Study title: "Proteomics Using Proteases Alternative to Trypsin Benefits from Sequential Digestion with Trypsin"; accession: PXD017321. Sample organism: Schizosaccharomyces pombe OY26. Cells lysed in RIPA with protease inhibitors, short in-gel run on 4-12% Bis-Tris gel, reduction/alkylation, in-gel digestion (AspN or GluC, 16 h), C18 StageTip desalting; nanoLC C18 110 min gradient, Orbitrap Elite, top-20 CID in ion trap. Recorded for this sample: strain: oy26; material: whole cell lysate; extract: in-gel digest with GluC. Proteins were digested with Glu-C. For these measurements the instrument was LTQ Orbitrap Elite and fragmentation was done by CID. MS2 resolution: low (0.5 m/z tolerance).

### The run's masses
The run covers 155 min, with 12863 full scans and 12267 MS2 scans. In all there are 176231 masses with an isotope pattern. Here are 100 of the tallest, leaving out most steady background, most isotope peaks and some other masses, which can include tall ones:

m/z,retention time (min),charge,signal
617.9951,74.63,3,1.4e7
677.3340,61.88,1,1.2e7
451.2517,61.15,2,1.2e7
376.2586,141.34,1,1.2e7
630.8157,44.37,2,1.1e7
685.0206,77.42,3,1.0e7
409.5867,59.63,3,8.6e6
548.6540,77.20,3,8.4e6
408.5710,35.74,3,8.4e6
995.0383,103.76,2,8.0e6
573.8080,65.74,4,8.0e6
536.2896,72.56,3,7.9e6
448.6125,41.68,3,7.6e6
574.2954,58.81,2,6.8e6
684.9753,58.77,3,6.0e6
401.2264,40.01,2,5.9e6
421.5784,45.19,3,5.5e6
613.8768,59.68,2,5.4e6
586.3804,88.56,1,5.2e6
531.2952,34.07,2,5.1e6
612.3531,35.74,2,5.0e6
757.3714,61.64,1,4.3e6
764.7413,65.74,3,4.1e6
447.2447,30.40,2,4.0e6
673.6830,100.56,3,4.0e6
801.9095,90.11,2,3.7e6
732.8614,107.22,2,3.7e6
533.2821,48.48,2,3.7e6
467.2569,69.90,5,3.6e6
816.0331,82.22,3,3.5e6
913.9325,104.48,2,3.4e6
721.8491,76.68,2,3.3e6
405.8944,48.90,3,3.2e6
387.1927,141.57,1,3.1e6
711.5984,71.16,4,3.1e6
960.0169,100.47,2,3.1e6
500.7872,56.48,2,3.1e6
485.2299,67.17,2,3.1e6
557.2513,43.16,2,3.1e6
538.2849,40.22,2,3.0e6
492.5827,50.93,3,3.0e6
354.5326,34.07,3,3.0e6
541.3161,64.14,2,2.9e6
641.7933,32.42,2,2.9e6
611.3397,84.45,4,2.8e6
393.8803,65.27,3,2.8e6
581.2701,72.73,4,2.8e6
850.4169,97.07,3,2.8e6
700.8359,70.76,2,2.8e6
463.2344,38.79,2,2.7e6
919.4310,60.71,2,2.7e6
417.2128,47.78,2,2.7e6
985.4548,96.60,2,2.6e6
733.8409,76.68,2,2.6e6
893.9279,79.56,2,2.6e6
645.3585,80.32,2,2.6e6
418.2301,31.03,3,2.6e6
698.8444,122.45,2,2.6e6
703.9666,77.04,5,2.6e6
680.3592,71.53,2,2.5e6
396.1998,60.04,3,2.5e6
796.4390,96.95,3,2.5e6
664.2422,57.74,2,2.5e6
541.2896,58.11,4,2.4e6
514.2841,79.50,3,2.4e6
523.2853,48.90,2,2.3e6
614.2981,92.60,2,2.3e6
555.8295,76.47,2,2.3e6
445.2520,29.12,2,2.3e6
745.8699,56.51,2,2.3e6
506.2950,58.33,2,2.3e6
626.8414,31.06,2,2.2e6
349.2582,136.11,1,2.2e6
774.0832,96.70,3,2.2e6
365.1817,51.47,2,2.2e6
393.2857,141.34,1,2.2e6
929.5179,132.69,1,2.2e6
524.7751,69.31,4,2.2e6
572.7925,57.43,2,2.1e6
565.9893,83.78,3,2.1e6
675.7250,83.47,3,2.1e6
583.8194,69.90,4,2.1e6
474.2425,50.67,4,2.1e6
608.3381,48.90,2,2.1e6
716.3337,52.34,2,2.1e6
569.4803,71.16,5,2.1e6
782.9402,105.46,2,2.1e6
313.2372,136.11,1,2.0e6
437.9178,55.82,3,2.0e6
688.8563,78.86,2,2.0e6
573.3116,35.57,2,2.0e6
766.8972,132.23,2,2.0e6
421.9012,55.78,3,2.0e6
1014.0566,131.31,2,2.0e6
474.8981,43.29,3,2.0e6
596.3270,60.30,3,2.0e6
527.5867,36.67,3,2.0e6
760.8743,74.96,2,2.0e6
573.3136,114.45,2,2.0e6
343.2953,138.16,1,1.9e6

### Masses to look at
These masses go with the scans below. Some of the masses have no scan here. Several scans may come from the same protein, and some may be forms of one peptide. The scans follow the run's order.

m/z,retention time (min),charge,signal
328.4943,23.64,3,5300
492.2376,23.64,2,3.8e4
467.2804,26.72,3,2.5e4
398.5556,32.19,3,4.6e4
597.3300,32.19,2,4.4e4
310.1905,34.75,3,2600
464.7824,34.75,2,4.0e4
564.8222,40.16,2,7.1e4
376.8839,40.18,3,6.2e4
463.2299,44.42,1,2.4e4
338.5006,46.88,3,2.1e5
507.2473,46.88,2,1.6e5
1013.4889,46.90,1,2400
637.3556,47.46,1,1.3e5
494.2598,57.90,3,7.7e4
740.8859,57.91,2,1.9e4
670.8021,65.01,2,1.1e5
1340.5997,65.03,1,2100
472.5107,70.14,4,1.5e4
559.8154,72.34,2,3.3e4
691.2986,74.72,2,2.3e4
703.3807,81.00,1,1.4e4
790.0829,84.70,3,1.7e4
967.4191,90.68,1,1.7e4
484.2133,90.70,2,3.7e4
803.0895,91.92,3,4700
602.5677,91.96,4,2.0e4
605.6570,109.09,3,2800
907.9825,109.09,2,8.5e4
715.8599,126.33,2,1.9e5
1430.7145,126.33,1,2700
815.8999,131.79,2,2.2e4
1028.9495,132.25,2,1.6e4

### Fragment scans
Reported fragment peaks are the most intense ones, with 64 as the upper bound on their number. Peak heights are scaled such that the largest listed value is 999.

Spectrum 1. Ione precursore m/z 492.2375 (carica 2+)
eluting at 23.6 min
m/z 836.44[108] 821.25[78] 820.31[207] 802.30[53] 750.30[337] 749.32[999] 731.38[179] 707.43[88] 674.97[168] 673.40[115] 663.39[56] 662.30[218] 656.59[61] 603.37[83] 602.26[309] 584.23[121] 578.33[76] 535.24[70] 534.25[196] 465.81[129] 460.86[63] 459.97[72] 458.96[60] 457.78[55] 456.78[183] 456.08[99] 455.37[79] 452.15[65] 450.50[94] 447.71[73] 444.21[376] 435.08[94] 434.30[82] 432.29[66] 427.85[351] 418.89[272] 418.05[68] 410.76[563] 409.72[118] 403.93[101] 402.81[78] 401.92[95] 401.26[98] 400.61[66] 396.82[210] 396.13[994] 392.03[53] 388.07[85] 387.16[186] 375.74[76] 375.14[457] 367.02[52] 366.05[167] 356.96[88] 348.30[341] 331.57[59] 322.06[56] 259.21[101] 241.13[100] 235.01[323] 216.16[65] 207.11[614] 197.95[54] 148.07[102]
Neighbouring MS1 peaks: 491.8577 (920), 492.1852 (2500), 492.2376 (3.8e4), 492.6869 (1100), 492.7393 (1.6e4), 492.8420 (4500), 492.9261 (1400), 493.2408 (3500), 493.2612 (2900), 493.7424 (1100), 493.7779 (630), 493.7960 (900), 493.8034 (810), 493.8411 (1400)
Peptide: YASKKEEE
Confidence in the match: 99%
Fragment annotation: 749.32: y6 | 207.11: a2 | 410.76: y7 2+ | 375.14: y6 2+ | 750.30: y6 M+1 | 235.01: b2 | 418.89: b7 2+ | 662.30: y5 | 820.31: y7 | 534.25: y4 | 836.44: b7 | 148.07: y1 | 707.43: b6 | 821.25: y7 M+1 | 578.33: b5 | 535.24: y4 M+1 | 432.29: b4-H2O | 331.57: y5 2+ | 663.39: y5 M+1 | 322.06: b3 | 802.30: y7-H2O

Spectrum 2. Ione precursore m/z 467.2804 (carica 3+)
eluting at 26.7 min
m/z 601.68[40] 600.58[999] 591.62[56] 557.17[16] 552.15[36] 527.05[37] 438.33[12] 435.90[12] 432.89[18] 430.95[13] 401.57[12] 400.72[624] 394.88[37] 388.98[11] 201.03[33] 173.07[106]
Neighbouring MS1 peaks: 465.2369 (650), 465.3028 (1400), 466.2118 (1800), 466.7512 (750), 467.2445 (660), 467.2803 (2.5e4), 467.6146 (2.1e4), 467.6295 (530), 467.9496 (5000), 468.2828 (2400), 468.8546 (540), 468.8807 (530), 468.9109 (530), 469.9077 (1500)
Peptide: SLPSQKKQKKVE
Confidence in the match: 60%
Fragment annotation: 600.58: y10 2+ | 400.72: y10 3+ | 173.07: a2 | 552.15: y9 2+ | 201.03: b2

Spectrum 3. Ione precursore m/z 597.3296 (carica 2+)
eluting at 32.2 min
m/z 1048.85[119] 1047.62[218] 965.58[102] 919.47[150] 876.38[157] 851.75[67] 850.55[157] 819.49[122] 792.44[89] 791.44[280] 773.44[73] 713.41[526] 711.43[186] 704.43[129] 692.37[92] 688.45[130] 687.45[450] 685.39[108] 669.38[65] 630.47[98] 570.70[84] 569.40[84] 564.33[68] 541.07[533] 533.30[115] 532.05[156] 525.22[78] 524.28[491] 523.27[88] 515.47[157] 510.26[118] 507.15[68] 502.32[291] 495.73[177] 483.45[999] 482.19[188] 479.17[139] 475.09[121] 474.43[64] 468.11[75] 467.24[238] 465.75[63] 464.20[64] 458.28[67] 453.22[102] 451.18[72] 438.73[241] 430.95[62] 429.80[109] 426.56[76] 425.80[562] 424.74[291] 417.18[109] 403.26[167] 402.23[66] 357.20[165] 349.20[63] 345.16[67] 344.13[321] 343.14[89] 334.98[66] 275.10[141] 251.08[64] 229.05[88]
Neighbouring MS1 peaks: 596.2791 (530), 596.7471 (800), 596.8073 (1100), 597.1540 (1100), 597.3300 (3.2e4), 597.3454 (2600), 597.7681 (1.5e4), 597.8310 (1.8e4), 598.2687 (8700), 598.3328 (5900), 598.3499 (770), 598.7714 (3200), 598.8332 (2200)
Peptide: IDDYGKVKKQ
Confidence in the match: 99%
Fragment annotation: 483.45: y8 2+ | 425.80: y7 2+ | 541.07: y9 2+ | 524.28: b9 2+ | 687.45: y6 | 344.13: b3 | 502.32: y4 | 791.44: b7 | 1047.62: b9 | 403.26: y3 | 850.55: y7 | 919.47: b8 | 275.10: y2 | 479.17: a4 | 688.45: y6 M+1 | 965.58: y8 | 630.47: y5 | 692.37: b6 | 792.44: b7 M+1 | 229.05: b2 | 773.44: b7-H2O | 507.15: b4 | 564.33: b5 | 851.75: y7 M+1 | 669.38: y6-H2O | 474.43: y8-H2O 2+

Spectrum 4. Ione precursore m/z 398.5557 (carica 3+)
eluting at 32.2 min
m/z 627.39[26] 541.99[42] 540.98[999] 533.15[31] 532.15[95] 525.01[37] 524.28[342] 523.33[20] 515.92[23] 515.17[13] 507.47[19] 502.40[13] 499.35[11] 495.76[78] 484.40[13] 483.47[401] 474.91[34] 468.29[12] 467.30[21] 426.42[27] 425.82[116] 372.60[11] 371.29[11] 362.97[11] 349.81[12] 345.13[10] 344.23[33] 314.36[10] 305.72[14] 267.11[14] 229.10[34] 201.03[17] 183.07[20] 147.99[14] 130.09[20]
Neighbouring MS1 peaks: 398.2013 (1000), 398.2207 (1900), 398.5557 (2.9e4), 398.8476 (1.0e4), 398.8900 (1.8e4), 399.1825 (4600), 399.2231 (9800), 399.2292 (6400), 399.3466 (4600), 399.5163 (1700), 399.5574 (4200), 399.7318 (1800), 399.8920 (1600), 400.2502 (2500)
The same neutral mass as scan 3, at another charge and at about the same time. Recurring here: that scan's b2, b9 2+, y7 2+, y8 2+ and y9 2+.
Peptide: IDDYGKVKKQ
Confidence in the match: 99%
Fragment annotation: 540.98: y9 2+ | 483.47: y8 2+ | 524.28: b9 2+ | 425.82: y7 2+ | 532.15: y9-H2O 2+ | 229.10: b2 | 130.09: y1-NH3

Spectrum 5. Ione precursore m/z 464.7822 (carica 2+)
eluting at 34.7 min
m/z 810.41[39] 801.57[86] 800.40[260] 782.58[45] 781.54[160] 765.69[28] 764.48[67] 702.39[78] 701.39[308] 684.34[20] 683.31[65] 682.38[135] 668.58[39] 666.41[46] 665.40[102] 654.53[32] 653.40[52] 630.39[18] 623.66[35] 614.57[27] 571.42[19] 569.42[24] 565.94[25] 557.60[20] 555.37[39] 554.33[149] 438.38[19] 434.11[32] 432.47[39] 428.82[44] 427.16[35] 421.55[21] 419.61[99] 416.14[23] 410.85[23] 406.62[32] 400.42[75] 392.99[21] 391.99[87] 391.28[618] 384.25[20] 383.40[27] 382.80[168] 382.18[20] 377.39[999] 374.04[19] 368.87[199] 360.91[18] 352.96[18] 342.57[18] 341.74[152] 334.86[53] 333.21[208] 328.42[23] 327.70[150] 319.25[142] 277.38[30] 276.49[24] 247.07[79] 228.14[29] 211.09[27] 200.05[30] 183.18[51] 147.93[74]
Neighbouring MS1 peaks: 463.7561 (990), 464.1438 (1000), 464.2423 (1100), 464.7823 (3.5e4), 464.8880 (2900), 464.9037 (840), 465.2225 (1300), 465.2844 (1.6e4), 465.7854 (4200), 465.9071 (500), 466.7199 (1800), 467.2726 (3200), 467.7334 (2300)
Peptide: KVARNIVE
Confidence in the match: 95%
Fragment annotation: 391.28: b7 2+ | 701.39: y6 | 800.40: y7 | 781.54: b7 | 341.74: b6 2+ | 682.38: b6 | 665.40: b6-NH3 | 801.57: y7 M+1 | 247.07: y2 | 702.39: y6 M+1 | 147.93: y1 | 764.48: b7-NH3 | 666.41: b6-NH3 M+1 | 782.58: b7 M+1 | 200.05: a2 | 228.14: b2 | 211.09: b2-NH3 | 569.42: b5

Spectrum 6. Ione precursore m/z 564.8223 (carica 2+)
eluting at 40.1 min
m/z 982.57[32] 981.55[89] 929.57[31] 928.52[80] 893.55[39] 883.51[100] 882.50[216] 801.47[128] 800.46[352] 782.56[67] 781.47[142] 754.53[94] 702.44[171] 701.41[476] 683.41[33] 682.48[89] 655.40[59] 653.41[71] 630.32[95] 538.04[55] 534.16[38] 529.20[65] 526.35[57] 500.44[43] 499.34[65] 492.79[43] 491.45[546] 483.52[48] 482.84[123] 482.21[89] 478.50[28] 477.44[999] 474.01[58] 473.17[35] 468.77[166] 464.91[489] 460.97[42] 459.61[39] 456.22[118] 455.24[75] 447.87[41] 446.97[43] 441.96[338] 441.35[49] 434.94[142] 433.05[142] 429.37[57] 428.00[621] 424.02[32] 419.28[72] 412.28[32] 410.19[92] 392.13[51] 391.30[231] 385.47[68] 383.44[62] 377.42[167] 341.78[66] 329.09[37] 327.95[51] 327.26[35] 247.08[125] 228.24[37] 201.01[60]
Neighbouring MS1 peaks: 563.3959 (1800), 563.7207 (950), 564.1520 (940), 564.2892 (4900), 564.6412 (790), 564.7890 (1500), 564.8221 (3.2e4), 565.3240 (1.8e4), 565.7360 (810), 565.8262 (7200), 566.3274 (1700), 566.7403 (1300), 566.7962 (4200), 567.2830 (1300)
Relative to scan 5, this peptide measures about 200.08 Da heavier. Shared peaks include scan 5's y2, y6 and y7. Moved by the same mass, divided by the ion's charge: that scan's b6 to 882.50 (b8 here), b6 2+ to 441.96 (b8 2+ here), b7 to 981.55 (b9 here), b7 2+ to 491.45 (b9 2+ here).
Peptide: AEKVARNIVE
Confidence in the match: 99%
Fragment annotation: 491.45: b9 2+ | 464.91: y8 2+ | 701.41: y6 | 800.46: y7 | 441.96: b8 2+ | 882.50: b8 | 702.44: y6 M+1 | 801.47: y7 M+1 | 247.08: y2 | 456.22: y4-H2O | 883.51: b8 M+1 | 630.32: y5 | 410.19: b4-H2O | 482.21: b5-NH3 | 981.55: b9 | 928.52: y8 | 499.34: b5 | 201.01: b2 | 655.40: b6 | 982.57: b9 M+1 | 929.57: y8 M+1

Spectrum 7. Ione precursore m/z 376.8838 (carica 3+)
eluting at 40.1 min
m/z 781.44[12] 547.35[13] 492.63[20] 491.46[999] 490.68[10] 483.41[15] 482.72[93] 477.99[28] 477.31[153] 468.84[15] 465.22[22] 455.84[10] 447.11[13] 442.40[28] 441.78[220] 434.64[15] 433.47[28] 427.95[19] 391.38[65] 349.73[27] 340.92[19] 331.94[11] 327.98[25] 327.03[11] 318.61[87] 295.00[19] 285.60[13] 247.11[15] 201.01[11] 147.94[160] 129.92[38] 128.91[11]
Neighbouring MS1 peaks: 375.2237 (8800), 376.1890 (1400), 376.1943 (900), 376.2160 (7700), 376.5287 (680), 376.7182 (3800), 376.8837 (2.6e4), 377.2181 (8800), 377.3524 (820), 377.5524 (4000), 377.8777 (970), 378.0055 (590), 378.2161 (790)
Same neutral mass as scan 6, at another charge and at about the same time. Shared peaks include that scan's b8 2+, b9 2+ and y8 2+.
Peptide: AEKVARNIVE
Confidence in the match: 99%
Fragment annotation: 491.46: b9 2+ | 441.78: b8 2+ | 147.94: y1 | 482.72: b9-NH3 2+ or b9-H2O 2+ | 129.92: y1-H2O | 465.22: y8 2+

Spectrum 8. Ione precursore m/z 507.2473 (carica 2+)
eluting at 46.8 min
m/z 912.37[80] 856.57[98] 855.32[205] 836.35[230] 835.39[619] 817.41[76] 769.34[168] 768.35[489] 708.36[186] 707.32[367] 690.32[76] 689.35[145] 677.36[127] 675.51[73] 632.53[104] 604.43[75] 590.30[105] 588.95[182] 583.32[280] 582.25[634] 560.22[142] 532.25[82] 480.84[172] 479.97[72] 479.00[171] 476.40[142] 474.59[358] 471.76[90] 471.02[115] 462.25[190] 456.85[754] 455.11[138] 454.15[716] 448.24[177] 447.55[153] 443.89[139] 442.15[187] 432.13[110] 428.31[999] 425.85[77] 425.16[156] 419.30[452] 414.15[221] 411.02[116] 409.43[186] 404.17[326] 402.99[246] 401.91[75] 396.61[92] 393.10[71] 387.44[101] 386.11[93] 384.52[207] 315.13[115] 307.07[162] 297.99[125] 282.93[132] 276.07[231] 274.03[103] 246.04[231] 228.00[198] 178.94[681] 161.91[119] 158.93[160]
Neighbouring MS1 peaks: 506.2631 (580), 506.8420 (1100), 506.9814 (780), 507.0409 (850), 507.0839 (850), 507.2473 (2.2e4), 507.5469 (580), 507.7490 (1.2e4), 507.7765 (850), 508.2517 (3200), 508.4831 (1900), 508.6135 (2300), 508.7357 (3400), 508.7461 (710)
Peptide: TGSWKFKC(cam)
Confidence in the match: 99%
Fragment annotation: 428.31: y6 2+ | 456.85: y7 2+ | 454.15: y3 | 178.94: y1 | 582.25: y4 | 835.39: b7 | 768.35: y5 | 707.32: b6 | 583.32: y4 M+1 | 246.04: b3 | 836.35: b7 M+1 | 414.15: b4-H2O | 855.32: y6 | 228.00: b3-H2O | 708.36: b6 M+1 | 769.34: y5 M+1 | 307.07: y2 | 689.35: b6-H2O | 560.22: b5 | 455.11: y3 M+1 | 432.13: b4 | 532.25: a5 | 912.37: y7 | 817.41: b7-H2O

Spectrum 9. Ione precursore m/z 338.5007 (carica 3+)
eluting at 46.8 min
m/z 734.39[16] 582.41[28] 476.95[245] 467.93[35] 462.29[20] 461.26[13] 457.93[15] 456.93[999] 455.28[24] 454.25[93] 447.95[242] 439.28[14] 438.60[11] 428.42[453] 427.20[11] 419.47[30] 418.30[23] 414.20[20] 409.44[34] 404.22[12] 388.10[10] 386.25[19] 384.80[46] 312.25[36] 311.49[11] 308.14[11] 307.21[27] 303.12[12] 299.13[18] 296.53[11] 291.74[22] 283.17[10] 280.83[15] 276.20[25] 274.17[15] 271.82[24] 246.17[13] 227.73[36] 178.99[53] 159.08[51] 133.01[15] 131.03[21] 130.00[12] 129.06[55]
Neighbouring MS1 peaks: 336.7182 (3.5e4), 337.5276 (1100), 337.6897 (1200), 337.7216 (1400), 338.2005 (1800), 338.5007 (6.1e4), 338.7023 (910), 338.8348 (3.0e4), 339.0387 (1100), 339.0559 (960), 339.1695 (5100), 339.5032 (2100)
The same neutral mass as scan 8, in a different charge state and at about the same time. The peaks in common include scan 8's y1, y2, y3, y4, y6 2+ and y7 2+.
Peptide: TGSWKFKC(cam)
Confidence in the match: 99%
Fragment annotation: 456.93: y7 2+ | 428.42: y6 2+ | 447.95: y7-H2O 2+ | 454.25: y3 | 178.99: y1 | 384.80: y5 2+ | 227.73: y3 2+ | 409.44: b7-H2O 2+ | 582.41: y4 | 307.21: y2 | 271.82: b5-H2O 2+ | 455.28: y3 M+1 | 418.30: b7 2+ | 291.74: y4 2+ | 131.03: a2

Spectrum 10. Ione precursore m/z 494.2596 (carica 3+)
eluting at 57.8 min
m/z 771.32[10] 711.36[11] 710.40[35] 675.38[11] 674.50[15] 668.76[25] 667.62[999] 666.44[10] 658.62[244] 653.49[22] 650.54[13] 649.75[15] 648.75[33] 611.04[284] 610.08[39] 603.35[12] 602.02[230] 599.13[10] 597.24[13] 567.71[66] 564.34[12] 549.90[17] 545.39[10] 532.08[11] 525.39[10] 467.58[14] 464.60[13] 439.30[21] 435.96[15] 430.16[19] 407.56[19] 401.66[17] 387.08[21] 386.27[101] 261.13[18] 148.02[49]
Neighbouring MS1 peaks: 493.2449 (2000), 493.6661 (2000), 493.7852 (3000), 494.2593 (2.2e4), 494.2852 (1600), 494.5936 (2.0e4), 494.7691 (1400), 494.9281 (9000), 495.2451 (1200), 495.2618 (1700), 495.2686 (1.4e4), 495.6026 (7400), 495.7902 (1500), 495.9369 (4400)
Peptide: SKKQVQDTFASIE
Confidence in the match: 90%
Fragment annotation: 667.62: b12 2+ | 611.04: b11 2+ | 658.62: b12-H2O 2+ | 602.02: b11-H2O 2+ | 567.71: b10 2+ | 148.02: y1

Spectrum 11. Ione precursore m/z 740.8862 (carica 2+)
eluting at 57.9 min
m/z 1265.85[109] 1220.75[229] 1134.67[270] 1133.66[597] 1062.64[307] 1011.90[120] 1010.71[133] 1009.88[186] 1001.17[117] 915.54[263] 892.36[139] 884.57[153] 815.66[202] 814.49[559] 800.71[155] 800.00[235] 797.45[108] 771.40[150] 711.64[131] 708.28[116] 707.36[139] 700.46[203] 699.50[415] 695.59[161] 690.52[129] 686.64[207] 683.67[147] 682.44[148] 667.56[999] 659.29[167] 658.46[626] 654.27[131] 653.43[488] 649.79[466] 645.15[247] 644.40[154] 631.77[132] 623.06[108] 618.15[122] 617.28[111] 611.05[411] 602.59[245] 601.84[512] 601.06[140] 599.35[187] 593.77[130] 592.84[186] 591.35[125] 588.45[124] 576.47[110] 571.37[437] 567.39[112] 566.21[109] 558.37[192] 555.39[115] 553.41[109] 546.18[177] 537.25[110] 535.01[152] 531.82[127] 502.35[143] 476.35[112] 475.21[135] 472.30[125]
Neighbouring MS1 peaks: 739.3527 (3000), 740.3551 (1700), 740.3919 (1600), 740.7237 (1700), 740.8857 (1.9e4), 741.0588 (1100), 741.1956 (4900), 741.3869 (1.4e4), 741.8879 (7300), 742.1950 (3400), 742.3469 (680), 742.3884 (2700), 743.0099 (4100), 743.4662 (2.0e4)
Peptide: SKKQVQDTFASIE
Confidence in the match: 99%
Fragment annotation: 667.56: y6 or b12 2+ | 1133.66: b10 | 814.49: b7 | 571.37: b5 | 699.50: b6 | 611.05: b11 2+ | 1062.64: b9 | 1134.67: b10 M+1 | 915.54: b8 | 1220.75: b11 | 700.46: b6 M+1 | 815.66: b7 M+1 | 682.44: b6-NH3 | 472.30: b4 | 553.41: b5-H2O | 1265.85: y11 | 566.21: y5 | 797.45: b7-NH3

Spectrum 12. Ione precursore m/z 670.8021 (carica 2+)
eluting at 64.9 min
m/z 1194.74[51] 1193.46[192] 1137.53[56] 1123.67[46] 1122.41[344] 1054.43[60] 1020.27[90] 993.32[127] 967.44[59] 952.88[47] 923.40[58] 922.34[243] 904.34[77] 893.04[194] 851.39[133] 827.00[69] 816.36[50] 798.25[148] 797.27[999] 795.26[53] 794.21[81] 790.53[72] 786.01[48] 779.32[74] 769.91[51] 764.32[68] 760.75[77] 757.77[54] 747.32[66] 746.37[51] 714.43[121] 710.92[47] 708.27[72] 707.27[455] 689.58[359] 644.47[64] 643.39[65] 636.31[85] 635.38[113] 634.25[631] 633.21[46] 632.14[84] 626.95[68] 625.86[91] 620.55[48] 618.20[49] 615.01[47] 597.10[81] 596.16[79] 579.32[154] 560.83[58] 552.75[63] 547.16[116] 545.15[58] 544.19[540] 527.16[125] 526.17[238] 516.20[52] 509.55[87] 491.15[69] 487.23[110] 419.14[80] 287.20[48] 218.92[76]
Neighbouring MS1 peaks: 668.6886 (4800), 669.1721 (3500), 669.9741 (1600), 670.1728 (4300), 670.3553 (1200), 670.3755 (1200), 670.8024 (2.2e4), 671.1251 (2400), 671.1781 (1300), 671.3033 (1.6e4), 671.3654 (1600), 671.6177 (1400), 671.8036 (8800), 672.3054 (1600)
Peptide: SQASGIYSQAEAE
Confidence in the match: 99%
Fragment annotation: 797.27: y7 | 634.25: y6 | 544.19: b6 | 707.27: b7 | 1122.41: b11 | 922.34: b9 | 526.17: b6-H2O | 1193.46: b12 | 798.25: y7 M+1 | 993.32: b10 | 547.16: y5 | 635.38: y6 M+1 | 794.21: b8 | 419.14: y4 | 904.34: b9-H2O | 218.92: y2 | 779.32: y7-H2O | 708.27: b7 M+1 | 1054.43: y10 | 967.44: y9 | 923.40: b9 M+1 | 545.15: b6 M+1 | 795.26: b8 M+1 | 516.20: a6 | 287.20: b3

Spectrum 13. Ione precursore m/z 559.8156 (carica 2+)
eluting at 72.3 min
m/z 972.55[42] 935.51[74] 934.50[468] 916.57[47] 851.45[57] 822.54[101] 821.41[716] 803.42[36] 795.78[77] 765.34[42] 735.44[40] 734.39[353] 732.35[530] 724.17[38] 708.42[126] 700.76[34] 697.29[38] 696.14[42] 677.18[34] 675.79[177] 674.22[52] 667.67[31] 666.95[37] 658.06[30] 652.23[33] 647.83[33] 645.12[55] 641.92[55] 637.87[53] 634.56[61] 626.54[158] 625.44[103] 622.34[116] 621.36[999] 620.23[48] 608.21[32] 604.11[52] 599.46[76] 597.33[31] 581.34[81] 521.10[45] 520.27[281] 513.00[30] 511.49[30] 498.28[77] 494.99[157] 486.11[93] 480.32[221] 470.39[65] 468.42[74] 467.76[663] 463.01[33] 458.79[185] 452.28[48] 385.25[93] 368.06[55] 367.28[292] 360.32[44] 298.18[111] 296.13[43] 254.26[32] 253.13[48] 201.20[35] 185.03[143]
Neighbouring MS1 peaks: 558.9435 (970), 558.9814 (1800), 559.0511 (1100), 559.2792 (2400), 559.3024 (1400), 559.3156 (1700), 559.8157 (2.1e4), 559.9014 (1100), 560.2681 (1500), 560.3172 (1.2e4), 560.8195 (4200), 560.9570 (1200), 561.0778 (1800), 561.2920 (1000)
Peptide: AILSITC(cam)NVK
Confidence in the match: 99%
Fragment annotation: 621.36: y5 | 821.41: y7 | 467.76: y8 2+ | 934.50: y8 | 734.39: y6 | 367.28: b4-H2O | 520.27: y4 | 480.32: b5-H2O | 458.79: y8-H2O 2+ | 185.03: b2 | 622.34: y5 M+1 | 298.18: b3 | 822.54: y7 M+1 | 385.25: b4 | 581.34: b6-H2O | 498.28: b5 | 599.46: b6 | 935.51: y8 M+1 | 916.57: y8-H2O | 521.10: y4 M+1 | 360.32: y3 | 972.55: b9 | 735.44: y6 M+1 | 803.42: y7-H2O

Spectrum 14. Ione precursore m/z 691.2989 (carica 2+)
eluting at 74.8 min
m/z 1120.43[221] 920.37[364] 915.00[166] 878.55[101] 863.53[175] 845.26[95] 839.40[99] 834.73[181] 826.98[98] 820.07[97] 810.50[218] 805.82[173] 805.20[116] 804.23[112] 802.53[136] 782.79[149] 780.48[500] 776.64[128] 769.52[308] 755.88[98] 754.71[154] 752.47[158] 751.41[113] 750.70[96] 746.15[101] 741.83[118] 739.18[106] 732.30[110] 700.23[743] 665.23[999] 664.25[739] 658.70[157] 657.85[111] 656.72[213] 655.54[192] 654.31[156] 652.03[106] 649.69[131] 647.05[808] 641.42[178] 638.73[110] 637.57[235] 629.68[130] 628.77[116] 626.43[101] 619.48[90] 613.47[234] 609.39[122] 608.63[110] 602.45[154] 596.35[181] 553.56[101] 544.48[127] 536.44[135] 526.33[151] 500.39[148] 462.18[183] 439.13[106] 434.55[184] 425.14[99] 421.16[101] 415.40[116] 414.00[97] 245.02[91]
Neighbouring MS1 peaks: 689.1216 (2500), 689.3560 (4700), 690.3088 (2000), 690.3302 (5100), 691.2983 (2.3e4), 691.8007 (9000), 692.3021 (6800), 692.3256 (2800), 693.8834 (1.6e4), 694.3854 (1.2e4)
Peptide: FTNVGYSSTYNE
Confidence in the match: 99%
Fragment annotation: 665.23: b6-NH3 | 700.23: y6 | 664.25: b6-H2O | 920.37: y8 | 769.52: b7 | 1120.43: b10 | 462.18: b4 | 863.53: y7 | 526.33: y4 | 751.41: b7-H2O | 839.40: b8-NH3 | 425.14: y3

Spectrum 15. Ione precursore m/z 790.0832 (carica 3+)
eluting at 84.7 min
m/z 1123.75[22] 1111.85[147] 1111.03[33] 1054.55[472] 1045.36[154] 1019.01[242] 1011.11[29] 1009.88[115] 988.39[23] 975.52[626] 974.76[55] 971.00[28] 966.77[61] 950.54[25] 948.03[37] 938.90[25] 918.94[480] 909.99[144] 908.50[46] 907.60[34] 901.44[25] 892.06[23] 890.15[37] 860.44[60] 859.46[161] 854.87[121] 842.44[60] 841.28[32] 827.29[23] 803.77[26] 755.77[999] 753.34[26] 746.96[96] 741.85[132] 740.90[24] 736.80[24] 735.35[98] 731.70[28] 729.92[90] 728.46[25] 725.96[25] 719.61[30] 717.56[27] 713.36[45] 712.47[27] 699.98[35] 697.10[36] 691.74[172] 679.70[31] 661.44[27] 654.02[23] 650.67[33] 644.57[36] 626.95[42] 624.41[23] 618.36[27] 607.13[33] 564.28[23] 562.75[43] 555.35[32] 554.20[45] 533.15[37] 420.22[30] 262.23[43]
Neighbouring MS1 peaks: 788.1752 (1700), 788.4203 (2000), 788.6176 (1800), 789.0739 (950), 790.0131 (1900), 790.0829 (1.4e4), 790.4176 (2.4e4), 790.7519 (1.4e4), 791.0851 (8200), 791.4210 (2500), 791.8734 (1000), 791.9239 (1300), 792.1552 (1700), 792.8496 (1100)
Peptide: KLAVLVRDLDEEQPTQLSANE
Confidence in the match: 99%
Fragment annotation: 755.77: b13 2+ | 975.52: b17 2+ | 918.94: b16 2+ | 1054.55: b19 2+ | 1019.01: b18 2+ | 691.74: b12 2+ | 859.46: y8 | 1045.36: b19-H2O 2+ | 854.87: b15 2+ | 842.44: y8-NH3 | 860.44: y8 M+1 | 262.23: y2 | 626.95: b11 2+ | 533.15: y5 | 420.22: y4 | 661.44: y6 | 624.41: b6 | 1123.75: b10

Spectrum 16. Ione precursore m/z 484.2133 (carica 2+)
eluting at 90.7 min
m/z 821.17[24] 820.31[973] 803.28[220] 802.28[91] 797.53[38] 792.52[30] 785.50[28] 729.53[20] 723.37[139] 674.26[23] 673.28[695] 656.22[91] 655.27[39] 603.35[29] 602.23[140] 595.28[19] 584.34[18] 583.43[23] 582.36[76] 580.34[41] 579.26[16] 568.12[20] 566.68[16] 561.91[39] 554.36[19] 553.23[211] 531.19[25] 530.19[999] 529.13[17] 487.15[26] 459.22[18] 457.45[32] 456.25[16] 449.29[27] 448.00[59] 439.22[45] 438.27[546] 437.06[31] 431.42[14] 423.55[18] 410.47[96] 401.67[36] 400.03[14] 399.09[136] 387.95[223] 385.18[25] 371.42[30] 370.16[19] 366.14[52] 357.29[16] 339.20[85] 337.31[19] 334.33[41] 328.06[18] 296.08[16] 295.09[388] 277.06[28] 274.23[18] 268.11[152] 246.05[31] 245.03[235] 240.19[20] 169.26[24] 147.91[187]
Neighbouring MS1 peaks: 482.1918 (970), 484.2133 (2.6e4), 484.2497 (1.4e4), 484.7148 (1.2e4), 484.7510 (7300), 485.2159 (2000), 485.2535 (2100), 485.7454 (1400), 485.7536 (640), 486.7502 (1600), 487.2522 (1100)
Peptide: C(cam)INVDAFE
Confidence in the match: 99%
Fragment annotation: 820.31: b7 | 673.28: b6 | 295.09: y2 | 387.95: b3 | 803.28: b7-NH3 | 147.91: y1 | 602.23: b5 | 802.28: b7-H2O | 656.22: b6-NH3 | 366.14: y3 | 580.34: y5 | 655.27: b6-H2O | 603.35: b5 M+1 | 277.06: y2-H2O | 487.15: b4 | 821.17: b7 M+1 | 674.26: b6 M+1

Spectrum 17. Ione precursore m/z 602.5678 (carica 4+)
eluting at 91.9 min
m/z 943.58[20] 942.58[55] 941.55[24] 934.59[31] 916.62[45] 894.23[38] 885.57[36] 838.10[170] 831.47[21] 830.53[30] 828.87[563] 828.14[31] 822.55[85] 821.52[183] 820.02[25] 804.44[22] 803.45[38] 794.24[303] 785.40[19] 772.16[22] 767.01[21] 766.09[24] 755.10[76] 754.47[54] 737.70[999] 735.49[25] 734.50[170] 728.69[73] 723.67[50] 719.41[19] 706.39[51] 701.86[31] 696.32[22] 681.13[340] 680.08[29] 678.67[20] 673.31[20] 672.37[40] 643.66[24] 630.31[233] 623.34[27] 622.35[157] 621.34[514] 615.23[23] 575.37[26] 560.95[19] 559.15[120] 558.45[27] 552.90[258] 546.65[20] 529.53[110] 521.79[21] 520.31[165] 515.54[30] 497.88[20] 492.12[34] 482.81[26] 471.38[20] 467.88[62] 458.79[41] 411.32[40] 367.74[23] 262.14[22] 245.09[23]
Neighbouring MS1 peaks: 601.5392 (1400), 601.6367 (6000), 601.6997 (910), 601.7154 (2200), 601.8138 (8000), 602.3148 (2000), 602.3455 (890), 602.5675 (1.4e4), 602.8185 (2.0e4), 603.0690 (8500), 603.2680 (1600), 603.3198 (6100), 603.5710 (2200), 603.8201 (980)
Relative to scan 13, this peptide measures about 1288.63 Da heavier. The peaks in common include scan 13's y4, y5, y6, y7 and y8.
Peptide: TSSQKNSDKVVDAILSITC(cam)NVK
Confidence in the match: 90%
Fragment annotation: 737.70: b14 2+ | 621.34: y5 | 681.13: b13 2+ | 794.24: b15 2+ | 630.31: b18 3+ | 821.52: y7 | 734.50: y6 | 520.31: y4 | 622.35: y5 M+1 | 822.55: y7 M+1 | 894.23: b17 2+ | 803.45: y7-H2O | 934.59: y8 | 735.49: y6 M+1

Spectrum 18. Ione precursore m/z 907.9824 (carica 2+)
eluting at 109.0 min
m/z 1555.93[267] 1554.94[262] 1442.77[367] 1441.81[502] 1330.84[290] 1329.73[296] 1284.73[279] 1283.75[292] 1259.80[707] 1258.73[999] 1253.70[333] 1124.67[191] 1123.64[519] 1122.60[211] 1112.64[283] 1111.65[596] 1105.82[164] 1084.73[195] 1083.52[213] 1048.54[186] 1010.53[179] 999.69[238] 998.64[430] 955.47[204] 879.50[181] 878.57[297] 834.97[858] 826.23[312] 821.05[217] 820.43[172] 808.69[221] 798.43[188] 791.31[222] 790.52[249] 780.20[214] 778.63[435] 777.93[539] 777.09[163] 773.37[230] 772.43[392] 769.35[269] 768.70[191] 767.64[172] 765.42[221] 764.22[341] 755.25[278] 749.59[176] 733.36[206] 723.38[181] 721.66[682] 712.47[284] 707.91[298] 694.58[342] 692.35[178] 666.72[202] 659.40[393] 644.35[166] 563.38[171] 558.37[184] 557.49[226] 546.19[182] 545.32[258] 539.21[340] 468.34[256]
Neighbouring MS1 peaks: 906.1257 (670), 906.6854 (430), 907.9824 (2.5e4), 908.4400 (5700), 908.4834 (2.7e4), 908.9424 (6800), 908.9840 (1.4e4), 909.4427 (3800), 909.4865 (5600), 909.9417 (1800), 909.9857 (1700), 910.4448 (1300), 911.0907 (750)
Peptide: LLGSDAPLEKVC(cam)SALLE
Confidence in the match: 99%
Fragment annotation: 1258.73: y11 | 1259.80: y11 M+1 | 721.66: b14 2+ | 777.93: b15 2+ | 1123.64: b11 | 1441.81: b14 | 1442.77: b14 M+1 | 878.57: b9-H2O | 1329.73: y12 | 1283.75: b12 | 1330.84: y12 M+1 | 1284.73: b12 M+1 | 1555.93: b15 M+1 | 1554.94: b15 | 468.34: b5-H2O | 1124.67: b11 M+1 | 1048.54: y9 | 879.50: b9-H2O M+1 | 692.35: y6

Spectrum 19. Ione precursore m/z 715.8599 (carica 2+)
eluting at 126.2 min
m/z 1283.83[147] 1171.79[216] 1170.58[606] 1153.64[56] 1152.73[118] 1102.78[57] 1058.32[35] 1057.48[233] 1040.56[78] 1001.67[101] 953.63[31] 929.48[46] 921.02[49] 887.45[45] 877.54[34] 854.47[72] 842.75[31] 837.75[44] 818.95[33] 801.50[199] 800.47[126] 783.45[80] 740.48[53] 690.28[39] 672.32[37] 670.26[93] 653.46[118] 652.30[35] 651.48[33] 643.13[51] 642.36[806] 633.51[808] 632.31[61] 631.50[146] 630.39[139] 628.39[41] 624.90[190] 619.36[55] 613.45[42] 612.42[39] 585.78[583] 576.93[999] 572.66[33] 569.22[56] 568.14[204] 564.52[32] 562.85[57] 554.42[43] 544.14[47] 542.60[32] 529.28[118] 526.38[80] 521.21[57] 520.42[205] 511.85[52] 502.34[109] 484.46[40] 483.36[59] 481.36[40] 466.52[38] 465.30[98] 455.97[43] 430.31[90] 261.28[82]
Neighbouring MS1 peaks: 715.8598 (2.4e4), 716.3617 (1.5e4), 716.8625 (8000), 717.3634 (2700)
Peptide: (ac)-SAQTNSGIQQLLE
Confidence in the match: 99%
Fragment annotation: 1170.58: b11 | 1057.48: b10 | 801.50: b8 | 1283.83: b12 | 631.50: b6 | 630.39: y5 | 800.47: y7 | 1152.73: b11-H2O | 502.34: y4 | 1001.67: y9 | 670.26: b7-H2O | 430.31: b4 | 261.28: y2 | 526.38: b5-H2O | 1040.56: b10-NH3 | 632.31: b6 M+1 | 1102.78: y10 | 544.14: b5 | 929.48: b9 | 887.45: y8 | 612.42: y5-H2O | 1058.32: b10 M+1

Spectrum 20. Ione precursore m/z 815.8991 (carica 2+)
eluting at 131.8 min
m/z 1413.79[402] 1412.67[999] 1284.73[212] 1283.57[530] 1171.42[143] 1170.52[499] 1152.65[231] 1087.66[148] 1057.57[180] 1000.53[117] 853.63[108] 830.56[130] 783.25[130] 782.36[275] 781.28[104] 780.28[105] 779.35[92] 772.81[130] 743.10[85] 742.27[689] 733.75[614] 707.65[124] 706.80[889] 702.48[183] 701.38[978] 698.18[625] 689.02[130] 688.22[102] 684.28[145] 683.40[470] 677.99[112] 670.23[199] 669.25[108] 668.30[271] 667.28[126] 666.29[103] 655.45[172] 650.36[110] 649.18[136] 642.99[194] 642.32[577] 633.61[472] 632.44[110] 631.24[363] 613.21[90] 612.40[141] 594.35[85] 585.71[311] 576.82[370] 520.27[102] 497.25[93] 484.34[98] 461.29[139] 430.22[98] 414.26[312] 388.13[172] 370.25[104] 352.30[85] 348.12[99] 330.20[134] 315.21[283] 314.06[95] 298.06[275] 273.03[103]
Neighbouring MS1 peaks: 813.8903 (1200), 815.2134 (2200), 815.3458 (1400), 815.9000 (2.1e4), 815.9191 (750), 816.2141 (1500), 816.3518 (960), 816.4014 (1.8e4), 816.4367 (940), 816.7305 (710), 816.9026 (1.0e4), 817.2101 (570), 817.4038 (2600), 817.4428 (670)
Against scan 19, this peptide measures about 200.08 Da heavier. Recurring here: that scan's b4, b6, b10, b11 and b12. Moved by the same mass: that scan's y2 to 461.29 (y4 here), y7 to 1000.53 (y9 here), y8 to 1087.66 (y10 here).
Peptide: (ac)-SAQTNSGIQQLLEAE
Confidence in the match: 99%
Fragment annotation: 1412.67: b13 | 1283.57: b12 | 1170.52: b11 | 1413.79: b13 M+1 | 631.24: b6 | 1284.73: b12 M+1 | 670.23: b7-H2O | 1057.57: b10 | 1087.66: y10 | 1171.42: b11 M+1 | 461.29: y4 | 330.20: y3-H2O | 1000.53: y9 | 688.22: b7 | 348.12: y3 | 430.22: b4

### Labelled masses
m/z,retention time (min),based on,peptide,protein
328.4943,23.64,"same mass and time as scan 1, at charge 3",YASKKEEE,vma10
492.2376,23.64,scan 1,YASKKEEE,vma10
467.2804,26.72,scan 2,SLPSQKKQKKVE (uncertain),"SPAC8F11.04, if the peptide is right"
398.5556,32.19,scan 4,IDDYGKVKKQ,SPAC1851.02
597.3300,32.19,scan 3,IDDYGKVKKQ,SPAC1851.02
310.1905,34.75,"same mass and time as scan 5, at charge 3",KVARNIVE,vma10
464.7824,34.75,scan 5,KVARNIVE,vma10
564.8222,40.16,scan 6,AEKVARNIVE,vma10
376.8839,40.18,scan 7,AEKVARNIVE,vma10
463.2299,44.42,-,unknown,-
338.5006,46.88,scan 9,TGSWKFKC(cam),SPAC922.04
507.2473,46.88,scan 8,TGSWKFKC(cam),SPAC922.04
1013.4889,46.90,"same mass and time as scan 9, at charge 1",TGSWKFKC(cam),SPAC922.04
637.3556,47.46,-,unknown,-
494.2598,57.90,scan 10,SKKQVQDTFASIE,vma10
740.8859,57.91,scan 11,SKKQVQDTFASIE,vma10
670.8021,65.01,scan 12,SQASGIYSQAEAE,vma10
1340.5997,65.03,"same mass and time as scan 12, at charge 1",SQASGIYSQAEAE,vma10
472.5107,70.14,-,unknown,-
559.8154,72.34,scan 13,AILSITC(cam)NVK,vma10
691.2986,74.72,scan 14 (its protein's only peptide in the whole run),FTNVGYSSTYNE,SPBP23A10.11c (rests on one peptide)
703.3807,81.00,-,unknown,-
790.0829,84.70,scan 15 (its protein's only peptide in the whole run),KLAVLVRDLDEEQPTQLSANE,rpb3 (rests on one peptide)
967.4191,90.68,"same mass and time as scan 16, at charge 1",C(cam)INVDAFE,SPAC922.04
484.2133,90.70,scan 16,C(cam)INVDAFE,SPAC922.04
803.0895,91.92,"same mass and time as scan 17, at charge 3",TSSQKNSDKVVDAILSITC(cam)NVK,vma10
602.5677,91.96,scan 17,TSSQKNSDKVVDAILSITC(cam)NVK,vma10
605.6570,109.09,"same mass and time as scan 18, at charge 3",LLGSDAPLEKVC(cam)SALLE,SPAC8F11.04
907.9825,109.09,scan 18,LLGSDAPLEKVC(cam)SALLE,SPAC8F11.04
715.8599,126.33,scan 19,(ac)-SAQTNSGIQQLLE,vma10
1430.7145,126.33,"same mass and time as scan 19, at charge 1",(ac)-SAQTNSGIQQLLE,vma10
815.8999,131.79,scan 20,(ac)-SAQTNSGIQQLLEAE,vma10
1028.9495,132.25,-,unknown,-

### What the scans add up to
- Scans 1, 5, 6, 7, 10, 11, 12, 13, 17, 19 and 20: 9 peptides of V-type proton ATPase subunit G (vma10, O74174). These scans cover residues 2-24, 48-55 and 61-108 of its 108 residues.
- Scans 8, 9 and 16: 2 peptides of Uncharacterized protein C922.04 (SPAC922.04, Q9URX2). These scans cover residues 102-117 of its 117 residues.